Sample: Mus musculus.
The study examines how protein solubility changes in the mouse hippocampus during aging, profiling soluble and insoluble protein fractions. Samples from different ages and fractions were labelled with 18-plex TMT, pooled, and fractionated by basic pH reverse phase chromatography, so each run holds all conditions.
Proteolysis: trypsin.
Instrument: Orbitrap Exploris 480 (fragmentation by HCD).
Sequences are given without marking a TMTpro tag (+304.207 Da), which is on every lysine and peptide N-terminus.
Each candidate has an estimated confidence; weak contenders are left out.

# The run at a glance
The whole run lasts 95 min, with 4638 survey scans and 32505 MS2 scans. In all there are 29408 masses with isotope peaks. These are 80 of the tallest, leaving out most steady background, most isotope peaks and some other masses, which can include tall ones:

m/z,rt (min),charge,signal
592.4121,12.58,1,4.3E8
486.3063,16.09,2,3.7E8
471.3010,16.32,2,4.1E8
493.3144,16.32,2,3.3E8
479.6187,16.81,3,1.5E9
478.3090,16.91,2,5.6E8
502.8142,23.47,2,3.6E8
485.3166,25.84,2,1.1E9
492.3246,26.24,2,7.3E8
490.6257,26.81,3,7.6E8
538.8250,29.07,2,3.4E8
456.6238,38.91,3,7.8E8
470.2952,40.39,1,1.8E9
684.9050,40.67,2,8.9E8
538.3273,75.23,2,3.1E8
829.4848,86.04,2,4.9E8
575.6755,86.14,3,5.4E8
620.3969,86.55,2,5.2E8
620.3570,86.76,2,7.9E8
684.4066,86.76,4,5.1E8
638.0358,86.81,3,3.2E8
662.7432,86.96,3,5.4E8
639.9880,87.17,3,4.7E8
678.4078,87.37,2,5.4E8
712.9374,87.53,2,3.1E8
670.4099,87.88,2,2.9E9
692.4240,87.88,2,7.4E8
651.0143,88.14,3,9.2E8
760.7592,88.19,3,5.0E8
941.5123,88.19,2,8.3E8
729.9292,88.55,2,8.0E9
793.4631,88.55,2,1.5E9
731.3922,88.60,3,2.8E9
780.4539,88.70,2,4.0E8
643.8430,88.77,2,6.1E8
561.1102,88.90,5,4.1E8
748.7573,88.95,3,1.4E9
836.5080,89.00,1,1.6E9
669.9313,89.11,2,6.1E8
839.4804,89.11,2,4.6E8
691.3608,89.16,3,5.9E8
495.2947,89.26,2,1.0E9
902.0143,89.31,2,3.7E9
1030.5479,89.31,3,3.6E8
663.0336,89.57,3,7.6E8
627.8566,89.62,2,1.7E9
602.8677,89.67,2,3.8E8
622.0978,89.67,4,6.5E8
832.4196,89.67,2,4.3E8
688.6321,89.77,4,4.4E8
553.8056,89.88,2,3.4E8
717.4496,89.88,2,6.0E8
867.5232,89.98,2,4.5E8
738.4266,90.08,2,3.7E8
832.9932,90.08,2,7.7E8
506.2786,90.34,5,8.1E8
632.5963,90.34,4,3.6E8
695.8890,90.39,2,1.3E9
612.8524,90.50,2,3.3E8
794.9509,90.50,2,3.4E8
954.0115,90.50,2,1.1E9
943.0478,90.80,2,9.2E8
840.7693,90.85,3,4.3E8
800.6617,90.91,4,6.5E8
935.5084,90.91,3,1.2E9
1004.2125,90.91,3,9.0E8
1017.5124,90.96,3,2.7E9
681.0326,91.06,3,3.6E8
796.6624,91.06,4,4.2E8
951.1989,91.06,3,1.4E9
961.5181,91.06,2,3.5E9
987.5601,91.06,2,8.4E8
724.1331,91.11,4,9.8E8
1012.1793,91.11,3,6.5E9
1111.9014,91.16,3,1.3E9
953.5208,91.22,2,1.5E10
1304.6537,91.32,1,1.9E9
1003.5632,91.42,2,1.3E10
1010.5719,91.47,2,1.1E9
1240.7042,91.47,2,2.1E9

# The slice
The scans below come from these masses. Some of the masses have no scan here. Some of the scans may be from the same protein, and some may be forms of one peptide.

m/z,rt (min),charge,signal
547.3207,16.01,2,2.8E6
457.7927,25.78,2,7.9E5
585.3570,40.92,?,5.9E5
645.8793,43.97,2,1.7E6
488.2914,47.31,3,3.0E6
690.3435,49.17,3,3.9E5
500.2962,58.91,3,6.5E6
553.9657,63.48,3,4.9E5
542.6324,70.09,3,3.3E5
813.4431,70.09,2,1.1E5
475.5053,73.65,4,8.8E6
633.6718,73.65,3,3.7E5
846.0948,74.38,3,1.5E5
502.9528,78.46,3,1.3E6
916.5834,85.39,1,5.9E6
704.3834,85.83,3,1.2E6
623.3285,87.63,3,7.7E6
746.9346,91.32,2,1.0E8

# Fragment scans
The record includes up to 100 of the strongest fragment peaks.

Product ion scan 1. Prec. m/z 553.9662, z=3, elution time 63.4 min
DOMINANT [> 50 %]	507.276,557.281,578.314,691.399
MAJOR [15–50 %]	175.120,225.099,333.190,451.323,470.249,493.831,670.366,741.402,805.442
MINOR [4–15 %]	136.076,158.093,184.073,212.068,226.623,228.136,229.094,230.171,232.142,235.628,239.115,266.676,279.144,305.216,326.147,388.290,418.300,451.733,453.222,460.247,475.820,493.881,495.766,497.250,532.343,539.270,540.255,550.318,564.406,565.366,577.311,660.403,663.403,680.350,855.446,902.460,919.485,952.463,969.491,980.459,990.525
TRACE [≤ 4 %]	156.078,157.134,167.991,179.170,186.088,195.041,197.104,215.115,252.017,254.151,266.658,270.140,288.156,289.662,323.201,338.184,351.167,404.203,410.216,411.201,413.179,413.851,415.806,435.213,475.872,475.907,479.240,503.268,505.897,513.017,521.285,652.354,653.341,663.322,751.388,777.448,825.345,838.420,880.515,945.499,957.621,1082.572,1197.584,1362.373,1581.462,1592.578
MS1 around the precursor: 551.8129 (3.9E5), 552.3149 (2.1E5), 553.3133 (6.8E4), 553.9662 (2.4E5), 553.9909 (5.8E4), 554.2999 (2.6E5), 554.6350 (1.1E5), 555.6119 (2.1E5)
Proposed sequence: SDALNNAISHTGR (99%)
Annotation:
158.093: y(1)-NH3
175.120: y(1)
186.088: internal-NA
197.104: internal-SH-CO
215.115: y(2)-NH3
225.099: internal-SH
226.623: y(4)-H2O^2
228.136: internal-LN
229.094: internal-NN
232.142: y(2)
235.628: y(4)^2
239.115: internal-HT
270.140: y(5)-H2O^2
279.144: y(5)^2
305.216: whole tag
326.147: internal-SHT
333.190: y(3)
338.184: internal-ISH
453.222: y(4)-NH3
470.249: y(4)
507.276: b(2)
539.270: y(5)-H2O
540.255: y(5)-NH3
550.318: a(3)
557.281: y(5)
577.311: y(11)^2
578.314: b(3)
652.354: y(6)-H2O
653.341: y(6)-NH3
663.403: a(4)
670.366: y(6)
691.399: b(4)
741.402: y(7)
777.448: a(5)
805.442: b(5)
838.420: y(8)-NH3
855.446: y(8)
902.460: b(6)-NH3
919.485: b(6)
952.463: y(9)-NH3
969.491: y(9)
990.525: b(7)
1082.572: y(10)

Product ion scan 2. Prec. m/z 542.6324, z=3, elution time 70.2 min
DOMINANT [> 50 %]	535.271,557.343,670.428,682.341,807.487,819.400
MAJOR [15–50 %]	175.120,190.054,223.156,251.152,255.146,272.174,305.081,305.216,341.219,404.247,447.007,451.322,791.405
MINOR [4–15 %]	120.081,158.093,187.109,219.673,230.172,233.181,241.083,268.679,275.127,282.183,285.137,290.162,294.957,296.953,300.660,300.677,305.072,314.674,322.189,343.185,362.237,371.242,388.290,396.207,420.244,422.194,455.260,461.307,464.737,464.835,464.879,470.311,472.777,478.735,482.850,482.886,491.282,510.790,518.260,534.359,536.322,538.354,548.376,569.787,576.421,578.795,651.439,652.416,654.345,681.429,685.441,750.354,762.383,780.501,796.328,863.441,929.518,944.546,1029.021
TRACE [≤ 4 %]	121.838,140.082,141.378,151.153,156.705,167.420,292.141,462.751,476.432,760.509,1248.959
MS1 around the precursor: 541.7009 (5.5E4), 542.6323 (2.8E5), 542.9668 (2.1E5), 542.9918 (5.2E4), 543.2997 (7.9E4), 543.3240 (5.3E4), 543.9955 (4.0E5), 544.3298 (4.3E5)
Proposed sequence: DDFHHLSVVPR (99%)
Annotation:
120.081: F immonium
158.093: y(1)-NH3
175.120: y(1)
187.109: internal-SV
223.156: internal-HL-CO
251.152: internal-HL
255.146: y(2)-NH3
272.174: y(2)
275.127: internal-HH
285.137: internal-FH
305.216: whole tag
371.242: y(3)
404.247: y(7)^2
420.244: b(1)
422.194: internal-FHH
470.311: y(4)
472.777: y(8)^2
478.735: b(5)^2
535.271: b(2)
557.343: y(5)
569.787: b(7)-H2O^2
578.795: b(7)^2
652.416: y(6)-H2O
654.345: a(3)
670.428: y(6)
682.341: b(3)
791.405: a(4)
807.487: y(7)
819.400: b(4)
944.546: y(8)

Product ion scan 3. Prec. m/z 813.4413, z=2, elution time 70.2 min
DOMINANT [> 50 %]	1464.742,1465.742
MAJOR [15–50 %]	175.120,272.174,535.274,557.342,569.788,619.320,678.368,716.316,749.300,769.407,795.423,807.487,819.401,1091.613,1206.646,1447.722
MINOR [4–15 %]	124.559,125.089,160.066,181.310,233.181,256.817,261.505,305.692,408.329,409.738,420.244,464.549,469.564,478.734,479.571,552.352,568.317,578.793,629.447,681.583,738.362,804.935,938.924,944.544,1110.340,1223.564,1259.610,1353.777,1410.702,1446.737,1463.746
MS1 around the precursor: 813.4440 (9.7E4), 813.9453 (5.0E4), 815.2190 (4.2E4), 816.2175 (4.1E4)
Same neutral mass as scan 2, in a different charge state and at about the same time. Shared peaks include that scan's b(4), b(5)^2, b(7)^2, y(1), y(2), y(5), y(7) and y(8).
Proposed sequence: DDFHHLSVVPR (99%)
Annotation:
175.120: y(1)
272.174: y(2)
420.244: b(1)
478.734: b(5)^2
535.274: b(2)
557.342: y(5)
569.788: b(7)-H2O^2
578.793: b(7)^2
619.320: b(8)-H2O^2
804.935: precursor-NH3^2
807.487: y(7)
819.401: b(4)
944.544: y(8)
1091.613: y(9)
1206.646: y(10)

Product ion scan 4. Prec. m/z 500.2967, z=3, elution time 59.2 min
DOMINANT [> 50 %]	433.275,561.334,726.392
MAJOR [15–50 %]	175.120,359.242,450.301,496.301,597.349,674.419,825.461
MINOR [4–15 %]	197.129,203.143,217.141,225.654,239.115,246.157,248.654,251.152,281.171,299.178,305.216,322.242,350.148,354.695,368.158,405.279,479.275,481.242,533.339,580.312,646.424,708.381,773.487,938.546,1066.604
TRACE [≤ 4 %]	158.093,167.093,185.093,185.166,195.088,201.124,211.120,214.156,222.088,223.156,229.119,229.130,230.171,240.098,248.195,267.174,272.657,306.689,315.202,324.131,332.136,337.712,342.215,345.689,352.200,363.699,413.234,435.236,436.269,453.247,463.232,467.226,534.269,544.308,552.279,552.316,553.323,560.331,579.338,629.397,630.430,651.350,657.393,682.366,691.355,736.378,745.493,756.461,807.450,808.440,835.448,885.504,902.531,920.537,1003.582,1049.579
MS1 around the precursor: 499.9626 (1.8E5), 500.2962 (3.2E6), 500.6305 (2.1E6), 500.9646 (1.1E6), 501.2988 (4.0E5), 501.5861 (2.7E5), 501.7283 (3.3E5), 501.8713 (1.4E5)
Proposed sequence: QQLVETHLAR (99%)
Annotation:
158.093: y(1)-NH3
175.120: y(1)
201.124: internal-VE-CO
211.120: internal-TH-CO
223.156: internal-HL-CO
229.119: internal-VE
229.130: y(2)-NH3
239.115: internal-TH
246.157: y(2)
248.654: y(4)^2
251.152: internal-HL
299.178: y(5)^2
305.216: whole tag
342.215: y(3)-NH3
350.148: internal-ETH-H2O
352.200: internal-THL
354.695: y(6)-H2O^2
359.242: y(3)
363.699: y(6)^2
368.158: internal-ETH
405.279: a(1)
413.234: y(7)^2
433.275: b(1)
467.226: internal-VETH
479.275: y(4)-NH3
481.242: internal-ETHL
496.301: y(4)
533.339: a(2)
544.308: b(2)-NH3
561.334: b(2)
579.338: y(5)-H2O
597.349: y(5)
646.424: a(3)
657.393: b(3)-NH3
674.419: b(3)
708.381: y(6)-H2O
726.392: y(6)
745.493: a(4)
756.461: b(4)-NH3
773.487: b(4)
807.450: y(7)-H2O
808.440: y(7)-NH3
825.461: y(7)
885.504: b(5)-NH3
902.531: b(5)
920.537: y(8)-H2O
938.546: y(8)
1003.582: b(6)
1049.579: y(9)-NH3
1066.604: y(9)

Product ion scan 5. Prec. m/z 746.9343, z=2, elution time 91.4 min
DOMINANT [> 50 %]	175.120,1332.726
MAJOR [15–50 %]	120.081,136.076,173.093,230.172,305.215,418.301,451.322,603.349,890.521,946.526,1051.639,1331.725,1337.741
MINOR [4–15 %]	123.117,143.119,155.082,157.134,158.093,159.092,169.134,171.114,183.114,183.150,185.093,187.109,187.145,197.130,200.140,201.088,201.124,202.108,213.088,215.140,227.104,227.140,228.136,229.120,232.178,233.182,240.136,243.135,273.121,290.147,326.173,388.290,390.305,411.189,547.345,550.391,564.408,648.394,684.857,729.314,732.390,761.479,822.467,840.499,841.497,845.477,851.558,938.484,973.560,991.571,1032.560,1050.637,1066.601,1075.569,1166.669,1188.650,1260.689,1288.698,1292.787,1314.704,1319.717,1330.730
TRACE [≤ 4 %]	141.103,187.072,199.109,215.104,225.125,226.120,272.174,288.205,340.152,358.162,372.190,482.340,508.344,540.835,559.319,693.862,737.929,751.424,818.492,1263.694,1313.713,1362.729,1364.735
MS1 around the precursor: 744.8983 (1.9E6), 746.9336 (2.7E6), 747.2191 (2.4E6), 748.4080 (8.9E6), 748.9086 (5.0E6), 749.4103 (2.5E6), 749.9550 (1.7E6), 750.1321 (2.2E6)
Proposed sequence: LETLETIVDR (99%)
Annotation:
158.093: y(1)-NH3
175.120: y(1)
273.121: y(2)-NH3
290.147: y(2)
305.215: whole tag
372.190: y(3)-NH3
390.305: a(1)
418.301: b(1)
547.345: b(2)
603.349: y(5)
648.394: b(3)
732.390: y(6)
737.929: precursor-H2O^2
761.479: b(4)
845.477: y(7)
890.521: b(5)
946.526: y(8)
973.560: b(6)-H2O
991.571: b(6)
1075.569: y(9)

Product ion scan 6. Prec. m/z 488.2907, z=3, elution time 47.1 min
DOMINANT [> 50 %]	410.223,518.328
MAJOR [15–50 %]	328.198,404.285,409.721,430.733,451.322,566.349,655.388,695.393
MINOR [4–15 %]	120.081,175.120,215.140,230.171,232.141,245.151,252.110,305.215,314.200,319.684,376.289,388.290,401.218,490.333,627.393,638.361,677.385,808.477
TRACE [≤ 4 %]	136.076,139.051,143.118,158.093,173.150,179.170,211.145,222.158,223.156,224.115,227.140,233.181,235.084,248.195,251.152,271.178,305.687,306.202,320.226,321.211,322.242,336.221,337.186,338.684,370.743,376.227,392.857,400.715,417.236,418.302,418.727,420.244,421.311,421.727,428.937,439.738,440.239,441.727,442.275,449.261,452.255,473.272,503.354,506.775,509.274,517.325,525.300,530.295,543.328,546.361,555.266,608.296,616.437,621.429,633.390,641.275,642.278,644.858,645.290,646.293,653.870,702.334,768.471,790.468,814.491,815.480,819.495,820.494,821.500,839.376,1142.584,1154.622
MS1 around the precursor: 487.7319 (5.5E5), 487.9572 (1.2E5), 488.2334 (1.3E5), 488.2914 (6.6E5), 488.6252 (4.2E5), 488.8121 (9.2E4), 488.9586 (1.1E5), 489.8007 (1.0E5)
Proposed sequence: VNHLEDK (99%)
Annotation:
223.156: internal-HL-CO
224.115: internal-NH-CO
251.152: internal-HL
252.110: internal-NH
305.215: whole tag
319.684: b(3)-NH3^2
328.198: b(3)^2
376.227: b(4)-NH3^2
376.289: a(1)
404.285: b(1)
449.261: b(5)^2
451.322: y(1)
473.272: y(5)^2
490.333: a(2)
506.775: b(6)^2
518.328: b(2)
530.295: y(6)^2
566.349: y(2)
627.393: a(3)
638.361: b(3)-NH3
655.388: b(3)
677.385: y(3)-H2O
695.393: y(3)
768.471: b(4)
790.468: y(4)-H2O
808.477: y(4)

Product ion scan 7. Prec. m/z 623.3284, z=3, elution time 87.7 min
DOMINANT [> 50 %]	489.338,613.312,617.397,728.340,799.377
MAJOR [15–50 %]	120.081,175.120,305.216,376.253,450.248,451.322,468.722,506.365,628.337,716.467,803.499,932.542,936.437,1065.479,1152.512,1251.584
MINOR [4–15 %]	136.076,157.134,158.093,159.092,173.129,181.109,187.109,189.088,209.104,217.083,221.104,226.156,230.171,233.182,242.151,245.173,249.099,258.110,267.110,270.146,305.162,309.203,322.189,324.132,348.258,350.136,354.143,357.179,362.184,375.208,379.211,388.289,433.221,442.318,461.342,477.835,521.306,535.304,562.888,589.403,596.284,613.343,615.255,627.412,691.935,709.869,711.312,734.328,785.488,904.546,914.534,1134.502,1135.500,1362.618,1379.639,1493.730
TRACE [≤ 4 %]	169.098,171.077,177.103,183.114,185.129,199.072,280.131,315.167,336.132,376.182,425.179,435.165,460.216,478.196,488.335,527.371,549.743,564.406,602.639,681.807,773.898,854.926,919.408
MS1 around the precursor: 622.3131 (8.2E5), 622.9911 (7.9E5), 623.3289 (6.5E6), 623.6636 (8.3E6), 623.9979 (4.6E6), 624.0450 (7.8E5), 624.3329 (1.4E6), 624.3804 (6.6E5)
Proposed sequence: ALQVSEHADYAGFR (99%)
Annotation:
120.081: F immonium
136.076: Y immonium
158.093: y(1)-NH3
169.098: internal-VS-H2O
175.120: y(1)
181.109: internal-HA-CO
187.109: internal-VS
189.088: internal-SE-CO
199.072: internal-SE-H2O
209.104: internal-HA
217.083: internal-SE
242.151: internal-LQ
249.099: internal-EH-H2O
267.110: internal-EH
305.162: y(2)-NH3
305.216: whole tag
315.167: internal-QVS
322.189: y(2)
324.132: internal-HAD
336.132: internal-SEH-H2O
348.258: a(1)
350.136: internal-ADY
354.143: internal-SEH
362.184: y(3)-NH3
376.253: b(1)
379.211: y(3)
425.179: internal-SEHA
433.221: y(4)-NH3
450.248: y(4)
461.342: a(2)
468.722: y(8)^2
489.338: b(2)
535.304: b(7)^2
589.403: a(3)
596.284: y(5)-NH3
613.312: y(5)
617.397: b(3)
628.337: b(9)^2
681.807: y(12)-NH3^2
709.869: b(10)^2
711.312: y(6)-NH3
716.467: b(4)
728.340: y(6)
773.898: b(12)^2
785.488: b(5)-H2O
799.377: y(7)
803.499: b(5)
904.546: a(6)
914.534: b(6)-H2O
919.408: y(8)-NH3
932.542: b(6)
936.437: y(8)
1065.479: y(9)
1134.502: y(10)-H2O
1135.500: y(10)-H2O 13C
1152.512: y(10)
1251.584: y(11)
1362.618: y(12)-NH3
1379.639: y(12)

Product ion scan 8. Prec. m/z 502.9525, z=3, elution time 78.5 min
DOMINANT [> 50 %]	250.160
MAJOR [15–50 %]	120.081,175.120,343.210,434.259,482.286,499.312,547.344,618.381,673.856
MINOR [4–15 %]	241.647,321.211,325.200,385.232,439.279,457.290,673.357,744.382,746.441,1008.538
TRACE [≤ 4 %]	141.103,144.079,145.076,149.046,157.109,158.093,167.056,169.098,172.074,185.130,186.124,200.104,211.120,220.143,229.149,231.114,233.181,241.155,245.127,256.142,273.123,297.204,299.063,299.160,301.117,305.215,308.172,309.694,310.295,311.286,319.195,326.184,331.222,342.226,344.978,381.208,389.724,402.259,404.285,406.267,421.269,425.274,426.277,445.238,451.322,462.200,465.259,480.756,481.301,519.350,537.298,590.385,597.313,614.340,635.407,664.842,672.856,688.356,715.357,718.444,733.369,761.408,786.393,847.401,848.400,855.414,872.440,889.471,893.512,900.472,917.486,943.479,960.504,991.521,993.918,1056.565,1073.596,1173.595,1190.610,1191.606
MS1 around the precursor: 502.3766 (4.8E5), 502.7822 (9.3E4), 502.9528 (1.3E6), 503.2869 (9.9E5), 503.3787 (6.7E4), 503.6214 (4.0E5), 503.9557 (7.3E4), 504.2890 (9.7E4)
Proposed sequence: ELAQFDPARR (99%)
Annotation:
120.081: F immonium
141.103: internal-PA-CO
157.109: y(1)-H2O
158.093: y(1)-NH3
169.098: internal-PA
175.120: y(1)
185.130: internal-LA
200.104: internal-AQ
241.647: y(4)-NH3^2
250.160: y(4)^2
299.160: y(5)-NH3^2
305.215: whole tag
325.200: internal-PAR
331.222: y(2)
381.208: y(6)^2
385.232: y(3)-NH3
402.259: y(3)
406.267: a(1)
434.259: b(1)
445.238: y(7)^2
462.200: internal-AQFD
480.756: y(8)^2
481.301: y(4)-H2O
482.286: y(4)-NH3
499.312: y(4)
519.350: a(2)
537.298: y(9)^2
547.344: b(2)
590.385: a(3)
597.313: y(5)-NH3
614.340: y(5)
618.381: b(3)
718.444: a(4)
744.382: y(6)-NH3
746.441: b(4)
761.408: y(6)
872.440: y(7)-NH3
889.471: y(7)
893.512: b(5)
943.479: y(8)-NH3
960.504: y(8)
1008.538: b(6)
1056.565: y(9)-NH3
1073.596: y(9)

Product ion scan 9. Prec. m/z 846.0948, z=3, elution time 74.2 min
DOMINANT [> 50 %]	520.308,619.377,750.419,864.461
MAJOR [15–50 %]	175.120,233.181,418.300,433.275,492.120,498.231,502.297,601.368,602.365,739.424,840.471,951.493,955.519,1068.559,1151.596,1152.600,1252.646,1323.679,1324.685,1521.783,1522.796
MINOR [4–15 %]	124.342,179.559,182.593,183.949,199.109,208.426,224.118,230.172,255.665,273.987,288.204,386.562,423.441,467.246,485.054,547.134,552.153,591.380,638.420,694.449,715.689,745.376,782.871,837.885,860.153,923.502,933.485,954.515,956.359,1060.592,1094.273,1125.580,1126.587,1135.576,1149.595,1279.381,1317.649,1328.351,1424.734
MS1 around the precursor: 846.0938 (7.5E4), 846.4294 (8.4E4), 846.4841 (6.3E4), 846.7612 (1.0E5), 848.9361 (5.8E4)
Proposed sequence: QSVMNSPTATM(ox)NNTHSNILR (99%)
Annotation:
175.120: y(1)
199.109: internal-PT
288.204: y(2)
433.275: b(1)
502.297: b(2)-H2O
520.308: b(2)
591.380: a(3)
601.368: b(3)-H2O
602.365: y(5)
619.377: b(3)
739.424: y(6)
750.419: b(4)
840.471: y(7)
864.461: b(5)
923.502: a(6)
933.485: b(6)-H2O
951.493: b(6)
954.515: y(8)
1068.559: y(9)
1149.595: b(8)
1151.596: y(10)-CH4SO
1152.600: y(10)-CH4SO 13C
1252.646: y(11)-CH4SO
1323.679: y(12)-CH4SO
1324.685: y(12)-CH4SO 13C
1424.734: y(13)-CH4SO
1521.783: y(14)-CH4SO

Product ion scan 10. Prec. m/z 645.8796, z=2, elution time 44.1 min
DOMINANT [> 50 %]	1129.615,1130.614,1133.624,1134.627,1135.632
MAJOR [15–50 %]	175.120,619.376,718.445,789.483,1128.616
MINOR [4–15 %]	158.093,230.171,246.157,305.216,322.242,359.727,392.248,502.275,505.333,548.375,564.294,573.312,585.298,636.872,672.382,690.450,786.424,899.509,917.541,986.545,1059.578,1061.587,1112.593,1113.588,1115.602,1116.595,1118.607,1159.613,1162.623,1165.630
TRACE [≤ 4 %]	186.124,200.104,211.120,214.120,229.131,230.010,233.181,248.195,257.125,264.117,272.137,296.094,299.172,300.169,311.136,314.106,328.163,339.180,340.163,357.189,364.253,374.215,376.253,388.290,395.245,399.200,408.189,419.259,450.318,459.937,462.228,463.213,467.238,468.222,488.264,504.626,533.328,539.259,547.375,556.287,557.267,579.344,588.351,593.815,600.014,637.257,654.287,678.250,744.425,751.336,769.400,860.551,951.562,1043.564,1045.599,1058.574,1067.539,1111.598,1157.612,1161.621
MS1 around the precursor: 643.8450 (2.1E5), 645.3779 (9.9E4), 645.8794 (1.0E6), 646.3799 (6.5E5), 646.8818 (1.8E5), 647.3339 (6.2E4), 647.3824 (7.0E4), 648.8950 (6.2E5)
Proposed sequence: SLNVAQQAR (99%)
Annotation:
158.093: y(1)-NH3
175.120: y(1)
229.131: y(2)-NH3
246.157: y(2)
299.172: internal-VAQ
305.216: whole tag
328.163: internal-AQQ
357.189: y(3)-NH3
364.253: a(1)
374.215: y(3)
392.248: b(1)
399.200: internal-AQQA
502.275: y(4)
505.333: b(2)
556.287: y(5)-NH3
573.312: y(5)
619.376: b(3)
636.872: precursor-H2O^2
672.382: y(6)
690.450: a(4)
718.445: b(4)
769.400: y(7)-NH3
786.424: y(7)
789.483: b(5)
899.509: y(8)
917.541: b(6)
1045.599: b(7)

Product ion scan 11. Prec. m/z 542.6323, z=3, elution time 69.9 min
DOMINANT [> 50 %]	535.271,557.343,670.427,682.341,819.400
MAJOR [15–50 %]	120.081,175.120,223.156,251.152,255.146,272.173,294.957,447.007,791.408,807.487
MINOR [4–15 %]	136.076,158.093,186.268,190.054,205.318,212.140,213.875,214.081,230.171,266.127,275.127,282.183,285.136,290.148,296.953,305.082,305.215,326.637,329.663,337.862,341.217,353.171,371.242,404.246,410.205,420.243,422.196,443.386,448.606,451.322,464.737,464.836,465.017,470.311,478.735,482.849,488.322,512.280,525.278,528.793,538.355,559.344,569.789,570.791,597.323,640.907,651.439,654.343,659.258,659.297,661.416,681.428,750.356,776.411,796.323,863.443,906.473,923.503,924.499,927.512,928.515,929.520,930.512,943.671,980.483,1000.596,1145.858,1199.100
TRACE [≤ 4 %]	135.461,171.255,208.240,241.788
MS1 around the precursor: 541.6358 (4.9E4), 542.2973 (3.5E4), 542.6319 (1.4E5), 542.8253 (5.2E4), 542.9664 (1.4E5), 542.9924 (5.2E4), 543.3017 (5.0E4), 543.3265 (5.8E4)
The same precursor as scan 2 and at about the same time. Shared peaks include scan 2's y(1), y(2), y(3), y(4), y(5), y(6), y(7) and y(7)^2.
Proposed sequence: DDFHHLSVVPR (99%)
Annotation:
120.081: F immonium
158.093: y(1)-NH3
175.120: y(1)
223.156: internal-HL-CO
251.152: internal-HL
255.146: y(2)-NH3
272.173: y(2)
275.127: internal-HH
285.136: internal-FH
305.215: whole tag
371.242: y(3)
404.246: y(7)^2
410.205: b(4)^2
420.243: b(1)
422.196: internal-FHH
470.311: y(4)
478.735: b(5)^2
535.271: b(2)
557.343: y(5)
569.789: b(7)-H2O^2
654.343: a(3)
670.427: y(6)
682.341: b(3)
791.408: a(4)
807.487: y(7)
819.400: b(4)
927.512: y(8)-NH3

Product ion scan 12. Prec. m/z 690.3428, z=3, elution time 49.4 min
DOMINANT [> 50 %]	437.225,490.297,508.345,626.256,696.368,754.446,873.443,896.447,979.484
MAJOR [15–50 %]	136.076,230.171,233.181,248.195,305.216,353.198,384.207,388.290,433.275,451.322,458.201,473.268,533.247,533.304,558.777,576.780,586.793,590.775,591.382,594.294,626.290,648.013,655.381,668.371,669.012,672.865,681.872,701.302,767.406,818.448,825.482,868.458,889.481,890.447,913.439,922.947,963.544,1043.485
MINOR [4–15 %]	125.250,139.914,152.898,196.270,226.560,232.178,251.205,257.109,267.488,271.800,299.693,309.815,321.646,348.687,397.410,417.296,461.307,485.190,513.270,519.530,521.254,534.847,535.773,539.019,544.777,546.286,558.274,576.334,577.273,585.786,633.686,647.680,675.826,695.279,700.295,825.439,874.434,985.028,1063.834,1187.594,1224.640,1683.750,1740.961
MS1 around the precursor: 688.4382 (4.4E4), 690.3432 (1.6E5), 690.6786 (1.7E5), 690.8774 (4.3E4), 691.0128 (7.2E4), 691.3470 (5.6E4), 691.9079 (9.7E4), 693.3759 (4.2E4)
Proposed sequence: NNYAEM(ox)HAYM(ox)GK (99%)
Annotation:
136.076: Y immonium
305.216: whole tag
451.322: y(1)
508.345: y(2)
533.304: b(2)
590.775: b(7)^2
591.382: y(3)-CH4SO
626.290: b(8)^2
655.381: y(3)
668.371: a(3)
669.012: precursor-CH4SO^3
696.368: b(3)
754.446: y(4)-CH4SO
767.406: b(4)
818.448: y(4)
825.482: y(5)-CH4SO
868.458: a(5)
889.481: y(5)
896.447: b(5)
979.484: b(6)-CH4SO
1043.485: b(6)

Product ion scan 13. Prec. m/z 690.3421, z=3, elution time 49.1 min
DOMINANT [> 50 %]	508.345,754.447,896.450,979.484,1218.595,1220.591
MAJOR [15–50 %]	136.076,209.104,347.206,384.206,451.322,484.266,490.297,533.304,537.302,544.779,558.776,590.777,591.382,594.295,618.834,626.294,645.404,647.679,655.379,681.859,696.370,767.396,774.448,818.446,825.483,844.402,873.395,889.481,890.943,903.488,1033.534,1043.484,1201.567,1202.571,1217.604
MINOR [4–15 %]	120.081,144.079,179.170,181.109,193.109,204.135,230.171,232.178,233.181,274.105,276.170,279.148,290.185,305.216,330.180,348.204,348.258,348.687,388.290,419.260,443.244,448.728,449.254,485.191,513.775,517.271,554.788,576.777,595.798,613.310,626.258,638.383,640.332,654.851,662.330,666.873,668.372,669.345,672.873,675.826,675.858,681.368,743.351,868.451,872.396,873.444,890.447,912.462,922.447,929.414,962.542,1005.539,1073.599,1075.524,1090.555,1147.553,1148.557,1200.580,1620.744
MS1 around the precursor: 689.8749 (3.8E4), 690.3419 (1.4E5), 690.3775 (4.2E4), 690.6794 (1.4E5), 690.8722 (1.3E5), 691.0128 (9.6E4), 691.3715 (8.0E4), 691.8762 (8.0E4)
The same precursor as scan 12 and at about the same time. The peaks in common include that scan's b(6), b(7)^2, b(8)^2, y(1), y(2), y(3), y(4) and y(5).
Proposed sequence: NNYAEM(ox)HAYM(ox)GK (99%)
Annotation:
136.076: Y immonium
305.216: whole tag
419.260: b(1)
451.322: y(1)
508.345: y(2)
513.775: y(6)^2
533.304: b(2)
590.777: b(7)^2
591.382: y(3)-CH4SO
626.294: b(8)^2
655.379: y(3)
668.372: a(3)
696.370: b(3)
754.447: y(4)-CH4SO
818.446: y(4)
825.483: y(5)-CH4SO
868.451: a(5)
889.481: y(5)
896.450: b(5)
962.542: y(6)-CH4SO
979.484: b(6)-CH4SO
1043.484: b(6)

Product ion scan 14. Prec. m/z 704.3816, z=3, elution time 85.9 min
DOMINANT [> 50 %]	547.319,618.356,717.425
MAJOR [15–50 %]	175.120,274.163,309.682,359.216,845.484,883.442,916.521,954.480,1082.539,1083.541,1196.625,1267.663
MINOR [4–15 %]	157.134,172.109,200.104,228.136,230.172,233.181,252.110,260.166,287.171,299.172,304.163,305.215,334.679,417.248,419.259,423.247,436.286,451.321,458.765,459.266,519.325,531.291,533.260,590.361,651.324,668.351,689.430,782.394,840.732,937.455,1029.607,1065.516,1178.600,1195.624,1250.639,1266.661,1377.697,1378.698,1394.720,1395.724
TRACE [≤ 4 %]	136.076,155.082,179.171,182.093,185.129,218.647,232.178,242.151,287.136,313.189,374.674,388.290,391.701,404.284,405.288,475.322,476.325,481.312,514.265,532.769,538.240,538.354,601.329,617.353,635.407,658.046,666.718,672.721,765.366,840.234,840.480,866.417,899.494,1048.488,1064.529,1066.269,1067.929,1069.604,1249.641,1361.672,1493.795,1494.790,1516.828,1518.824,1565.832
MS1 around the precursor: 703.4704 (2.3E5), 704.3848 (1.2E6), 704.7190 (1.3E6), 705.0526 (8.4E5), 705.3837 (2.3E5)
Proposed sequence: NQAVQALQATNHNLER (99%)
Annotation:
157.134: internal-AL-CO
172.109: internal-QA-CO
175.120: y(1)
185.129: internal-AL
200.104: internal-QA
228.136: internal-VQ
242.151: internal-LQ
252.110: internal-NH
287.136: y(2)-NH3
299.172: internal-QAV
304.163: y(2)
305.215: whole tag
313.189: internal-QAL
334.679: y(5)^2
391.701: y(6)^2
417.248: y(3)
419.259: b(1)
514.265: y(4)-NH3
519.325: a(2)
531.291: y(4)
532.769: y(9)-H2O^2
533.260: y(9)-NH3^2
547.319: b(2)
590.361: a(3)
601.329: b(3)-NH3
618.356: b(3)
651.324: y(5)-NH3
668.351: y(5)
689.430: a(4)
717.425: b(4)
765.366: y(6)-NH3
782.394: y(6)
845.484: b(5)
866.417: y(7)-NH3
883.442: y(7)
899.494: b(6)-NH3
916.521: b(6)
937.455: y(8)-NH3
954.480: y(8)
1029.607: b(7)
1064.529: y(9)-H2O
1065.516: y(9)-NH3
1082.539: y(9)
1083.541: y(9) 13C
1178.600: y(10)-NH3
1195.624: y(10)
1196.625: y(10) 13C
1249.641: y(11)-NH3
1266.661: y(11)
1267.663: y(11) 13C
1377.697: y(12)-NH3
1378.698: y(12)-NH3 13C
1394.720: y(12)
1493.795: y(13)

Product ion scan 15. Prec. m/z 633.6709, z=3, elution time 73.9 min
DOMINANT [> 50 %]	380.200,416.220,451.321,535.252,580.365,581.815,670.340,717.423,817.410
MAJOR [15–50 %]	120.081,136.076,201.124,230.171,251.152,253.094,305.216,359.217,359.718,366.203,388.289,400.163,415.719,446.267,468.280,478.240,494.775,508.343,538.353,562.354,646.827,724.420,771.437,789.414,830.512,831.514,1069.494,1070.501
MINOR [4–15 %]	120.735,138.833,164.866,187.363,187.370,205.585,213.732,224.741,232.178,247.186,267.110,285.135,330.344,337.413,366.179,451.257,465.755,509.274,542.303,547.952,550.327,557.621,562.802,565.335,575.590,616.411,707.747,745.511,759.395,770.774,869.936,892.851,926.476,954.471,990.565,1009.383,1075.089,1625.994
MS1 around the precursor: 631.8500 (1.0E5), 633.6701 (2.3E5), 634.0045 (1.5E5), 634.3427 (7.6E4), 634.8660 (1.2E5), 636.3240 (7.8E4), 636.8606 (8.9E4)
Proposed sequence: YSDFHDLHEK (99%)
Annotation:
120.081: F immonium
136.076: Y immonium
305.216: whole tag
359.217: y(3)^2
366.179: internal-HDL
400.163: internal-DFH
451.321: y(1)
468.280: b(1)
535.252: b(6)^2
562.354: y(2)-H2O
580.365: y(2)
670.340: b(3)
717.423: y(3)
789.414: a(4)
817.410: b(4)
830.512: y(4)
926.476: a(5)
954.471: b(5)
1069.494: b(6)

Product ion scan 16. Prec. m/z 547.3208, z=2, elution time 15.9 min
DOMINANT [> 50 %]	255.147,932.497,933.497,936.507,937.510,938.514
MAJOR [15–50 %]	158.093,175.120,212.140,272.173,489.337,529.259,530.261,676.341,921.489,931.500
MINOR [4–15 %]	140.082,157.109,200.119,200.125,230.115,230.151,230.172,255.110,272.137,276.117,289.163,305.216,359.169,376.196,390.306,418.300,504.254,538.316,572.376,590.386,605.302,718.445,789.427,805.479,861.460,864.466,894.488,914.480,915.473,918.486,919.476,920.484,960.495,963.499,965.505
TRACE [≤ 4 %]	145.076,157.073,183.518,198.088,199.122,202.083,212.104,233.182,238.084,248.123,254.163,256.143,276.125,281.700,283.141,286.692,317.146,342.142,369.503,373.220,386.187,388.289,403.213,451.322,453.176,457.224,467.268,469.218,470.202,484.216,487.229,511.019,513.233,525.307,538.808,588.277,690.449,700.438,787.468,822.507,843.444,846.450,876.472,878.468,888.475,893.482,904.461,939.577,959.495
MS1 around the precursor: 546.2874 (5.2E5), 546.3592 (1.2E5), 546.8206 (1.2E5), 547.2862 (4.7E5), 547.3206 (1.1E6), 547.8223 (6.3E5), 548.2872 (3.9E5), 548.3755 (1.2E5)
Proposed sequence: LATQSNR (99%)
Annotation:
157.109: y(1)-H2O
158.093: y(1)-NH3
175.120: y(1)
272.137: y(2)-NH3
289.163: y(2)
305.216: whole tag
359.169: y(3)-NH3
376.196: y(3)
390.306: a(1)
418.300: b(1)
487.229: y(4)-NH3
489.337: b(2)
504.254: y(4)
538.316: precursor-H2O^2
538.808: precursor-NH3^2
572.376: b(3)-H2O
588.277: y(5)-NH3
590.386: b(3)
605.302: y(5)
676.341: y(6)
690.449: a(4)
700.438: b(4)-H2O
718.445: b(4)
787.468: b(5)-H2O
805.479: b(5)

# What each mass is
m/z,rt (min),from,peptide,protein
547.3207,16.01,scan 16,LATQSNR,Tbcd
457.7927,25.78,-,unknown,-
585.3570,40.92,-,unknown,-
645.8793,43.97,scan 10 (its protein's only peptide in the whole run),SLNVAQQAR,Mtmr9 (rests on one peptide)
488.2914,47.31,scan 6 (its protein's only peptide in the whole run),VNHLEDK,Prmt7 (rests on one peptide)
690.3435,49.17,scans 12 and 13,NNYAEM(ox)HAYM(ox)GK,Grin2b
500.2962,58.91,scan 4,QQLVETHLAR,Aplp2
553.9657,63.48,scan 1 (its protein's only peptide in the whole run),SDALNNAISHTGR,Snx33 (rests on one peptide)
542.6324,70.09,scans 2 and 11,DDFHHLSVVPR,Grin2b
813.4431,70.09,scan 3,DDFHHLSVVPR,Grin2b
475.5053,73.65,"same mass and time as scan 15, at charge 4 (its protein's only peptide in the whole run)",YSDFHDLHEK,Nisch (rests on one peptide)
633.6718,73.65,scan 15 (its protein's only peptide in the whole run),YSDFHDLHEK,Nisch (rests on one peptide)
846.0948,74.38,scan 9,QSVMNSPTATM(ox)NNTHSNILR,Grin2b
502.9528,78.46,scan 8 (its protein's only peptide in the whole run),ELAQFDPARR,Ildr2 (rests on one peptide)
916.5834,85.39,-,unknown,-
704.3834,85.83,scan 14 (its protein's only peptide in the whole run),NQAVQALQATNHNLER,Usp13 (rests on one peptide)
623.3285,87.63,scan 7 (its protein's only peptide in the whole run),ALQVSEHADYAGFR,Smchd1 (rests on one peptide)
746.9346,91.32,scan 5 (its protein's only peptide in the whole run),LETLETIVDR,Prkag2 (rests on one peptide)

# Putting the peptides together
- Scans 2, 3, 9, 11, 12 and 13: 3 peptides of Glutamate receptor ionotropic, NMDA 2B (Grin2b, Q01097). These scans cover residues 57-67, 697-708 and 881-900 of its 1482 residues.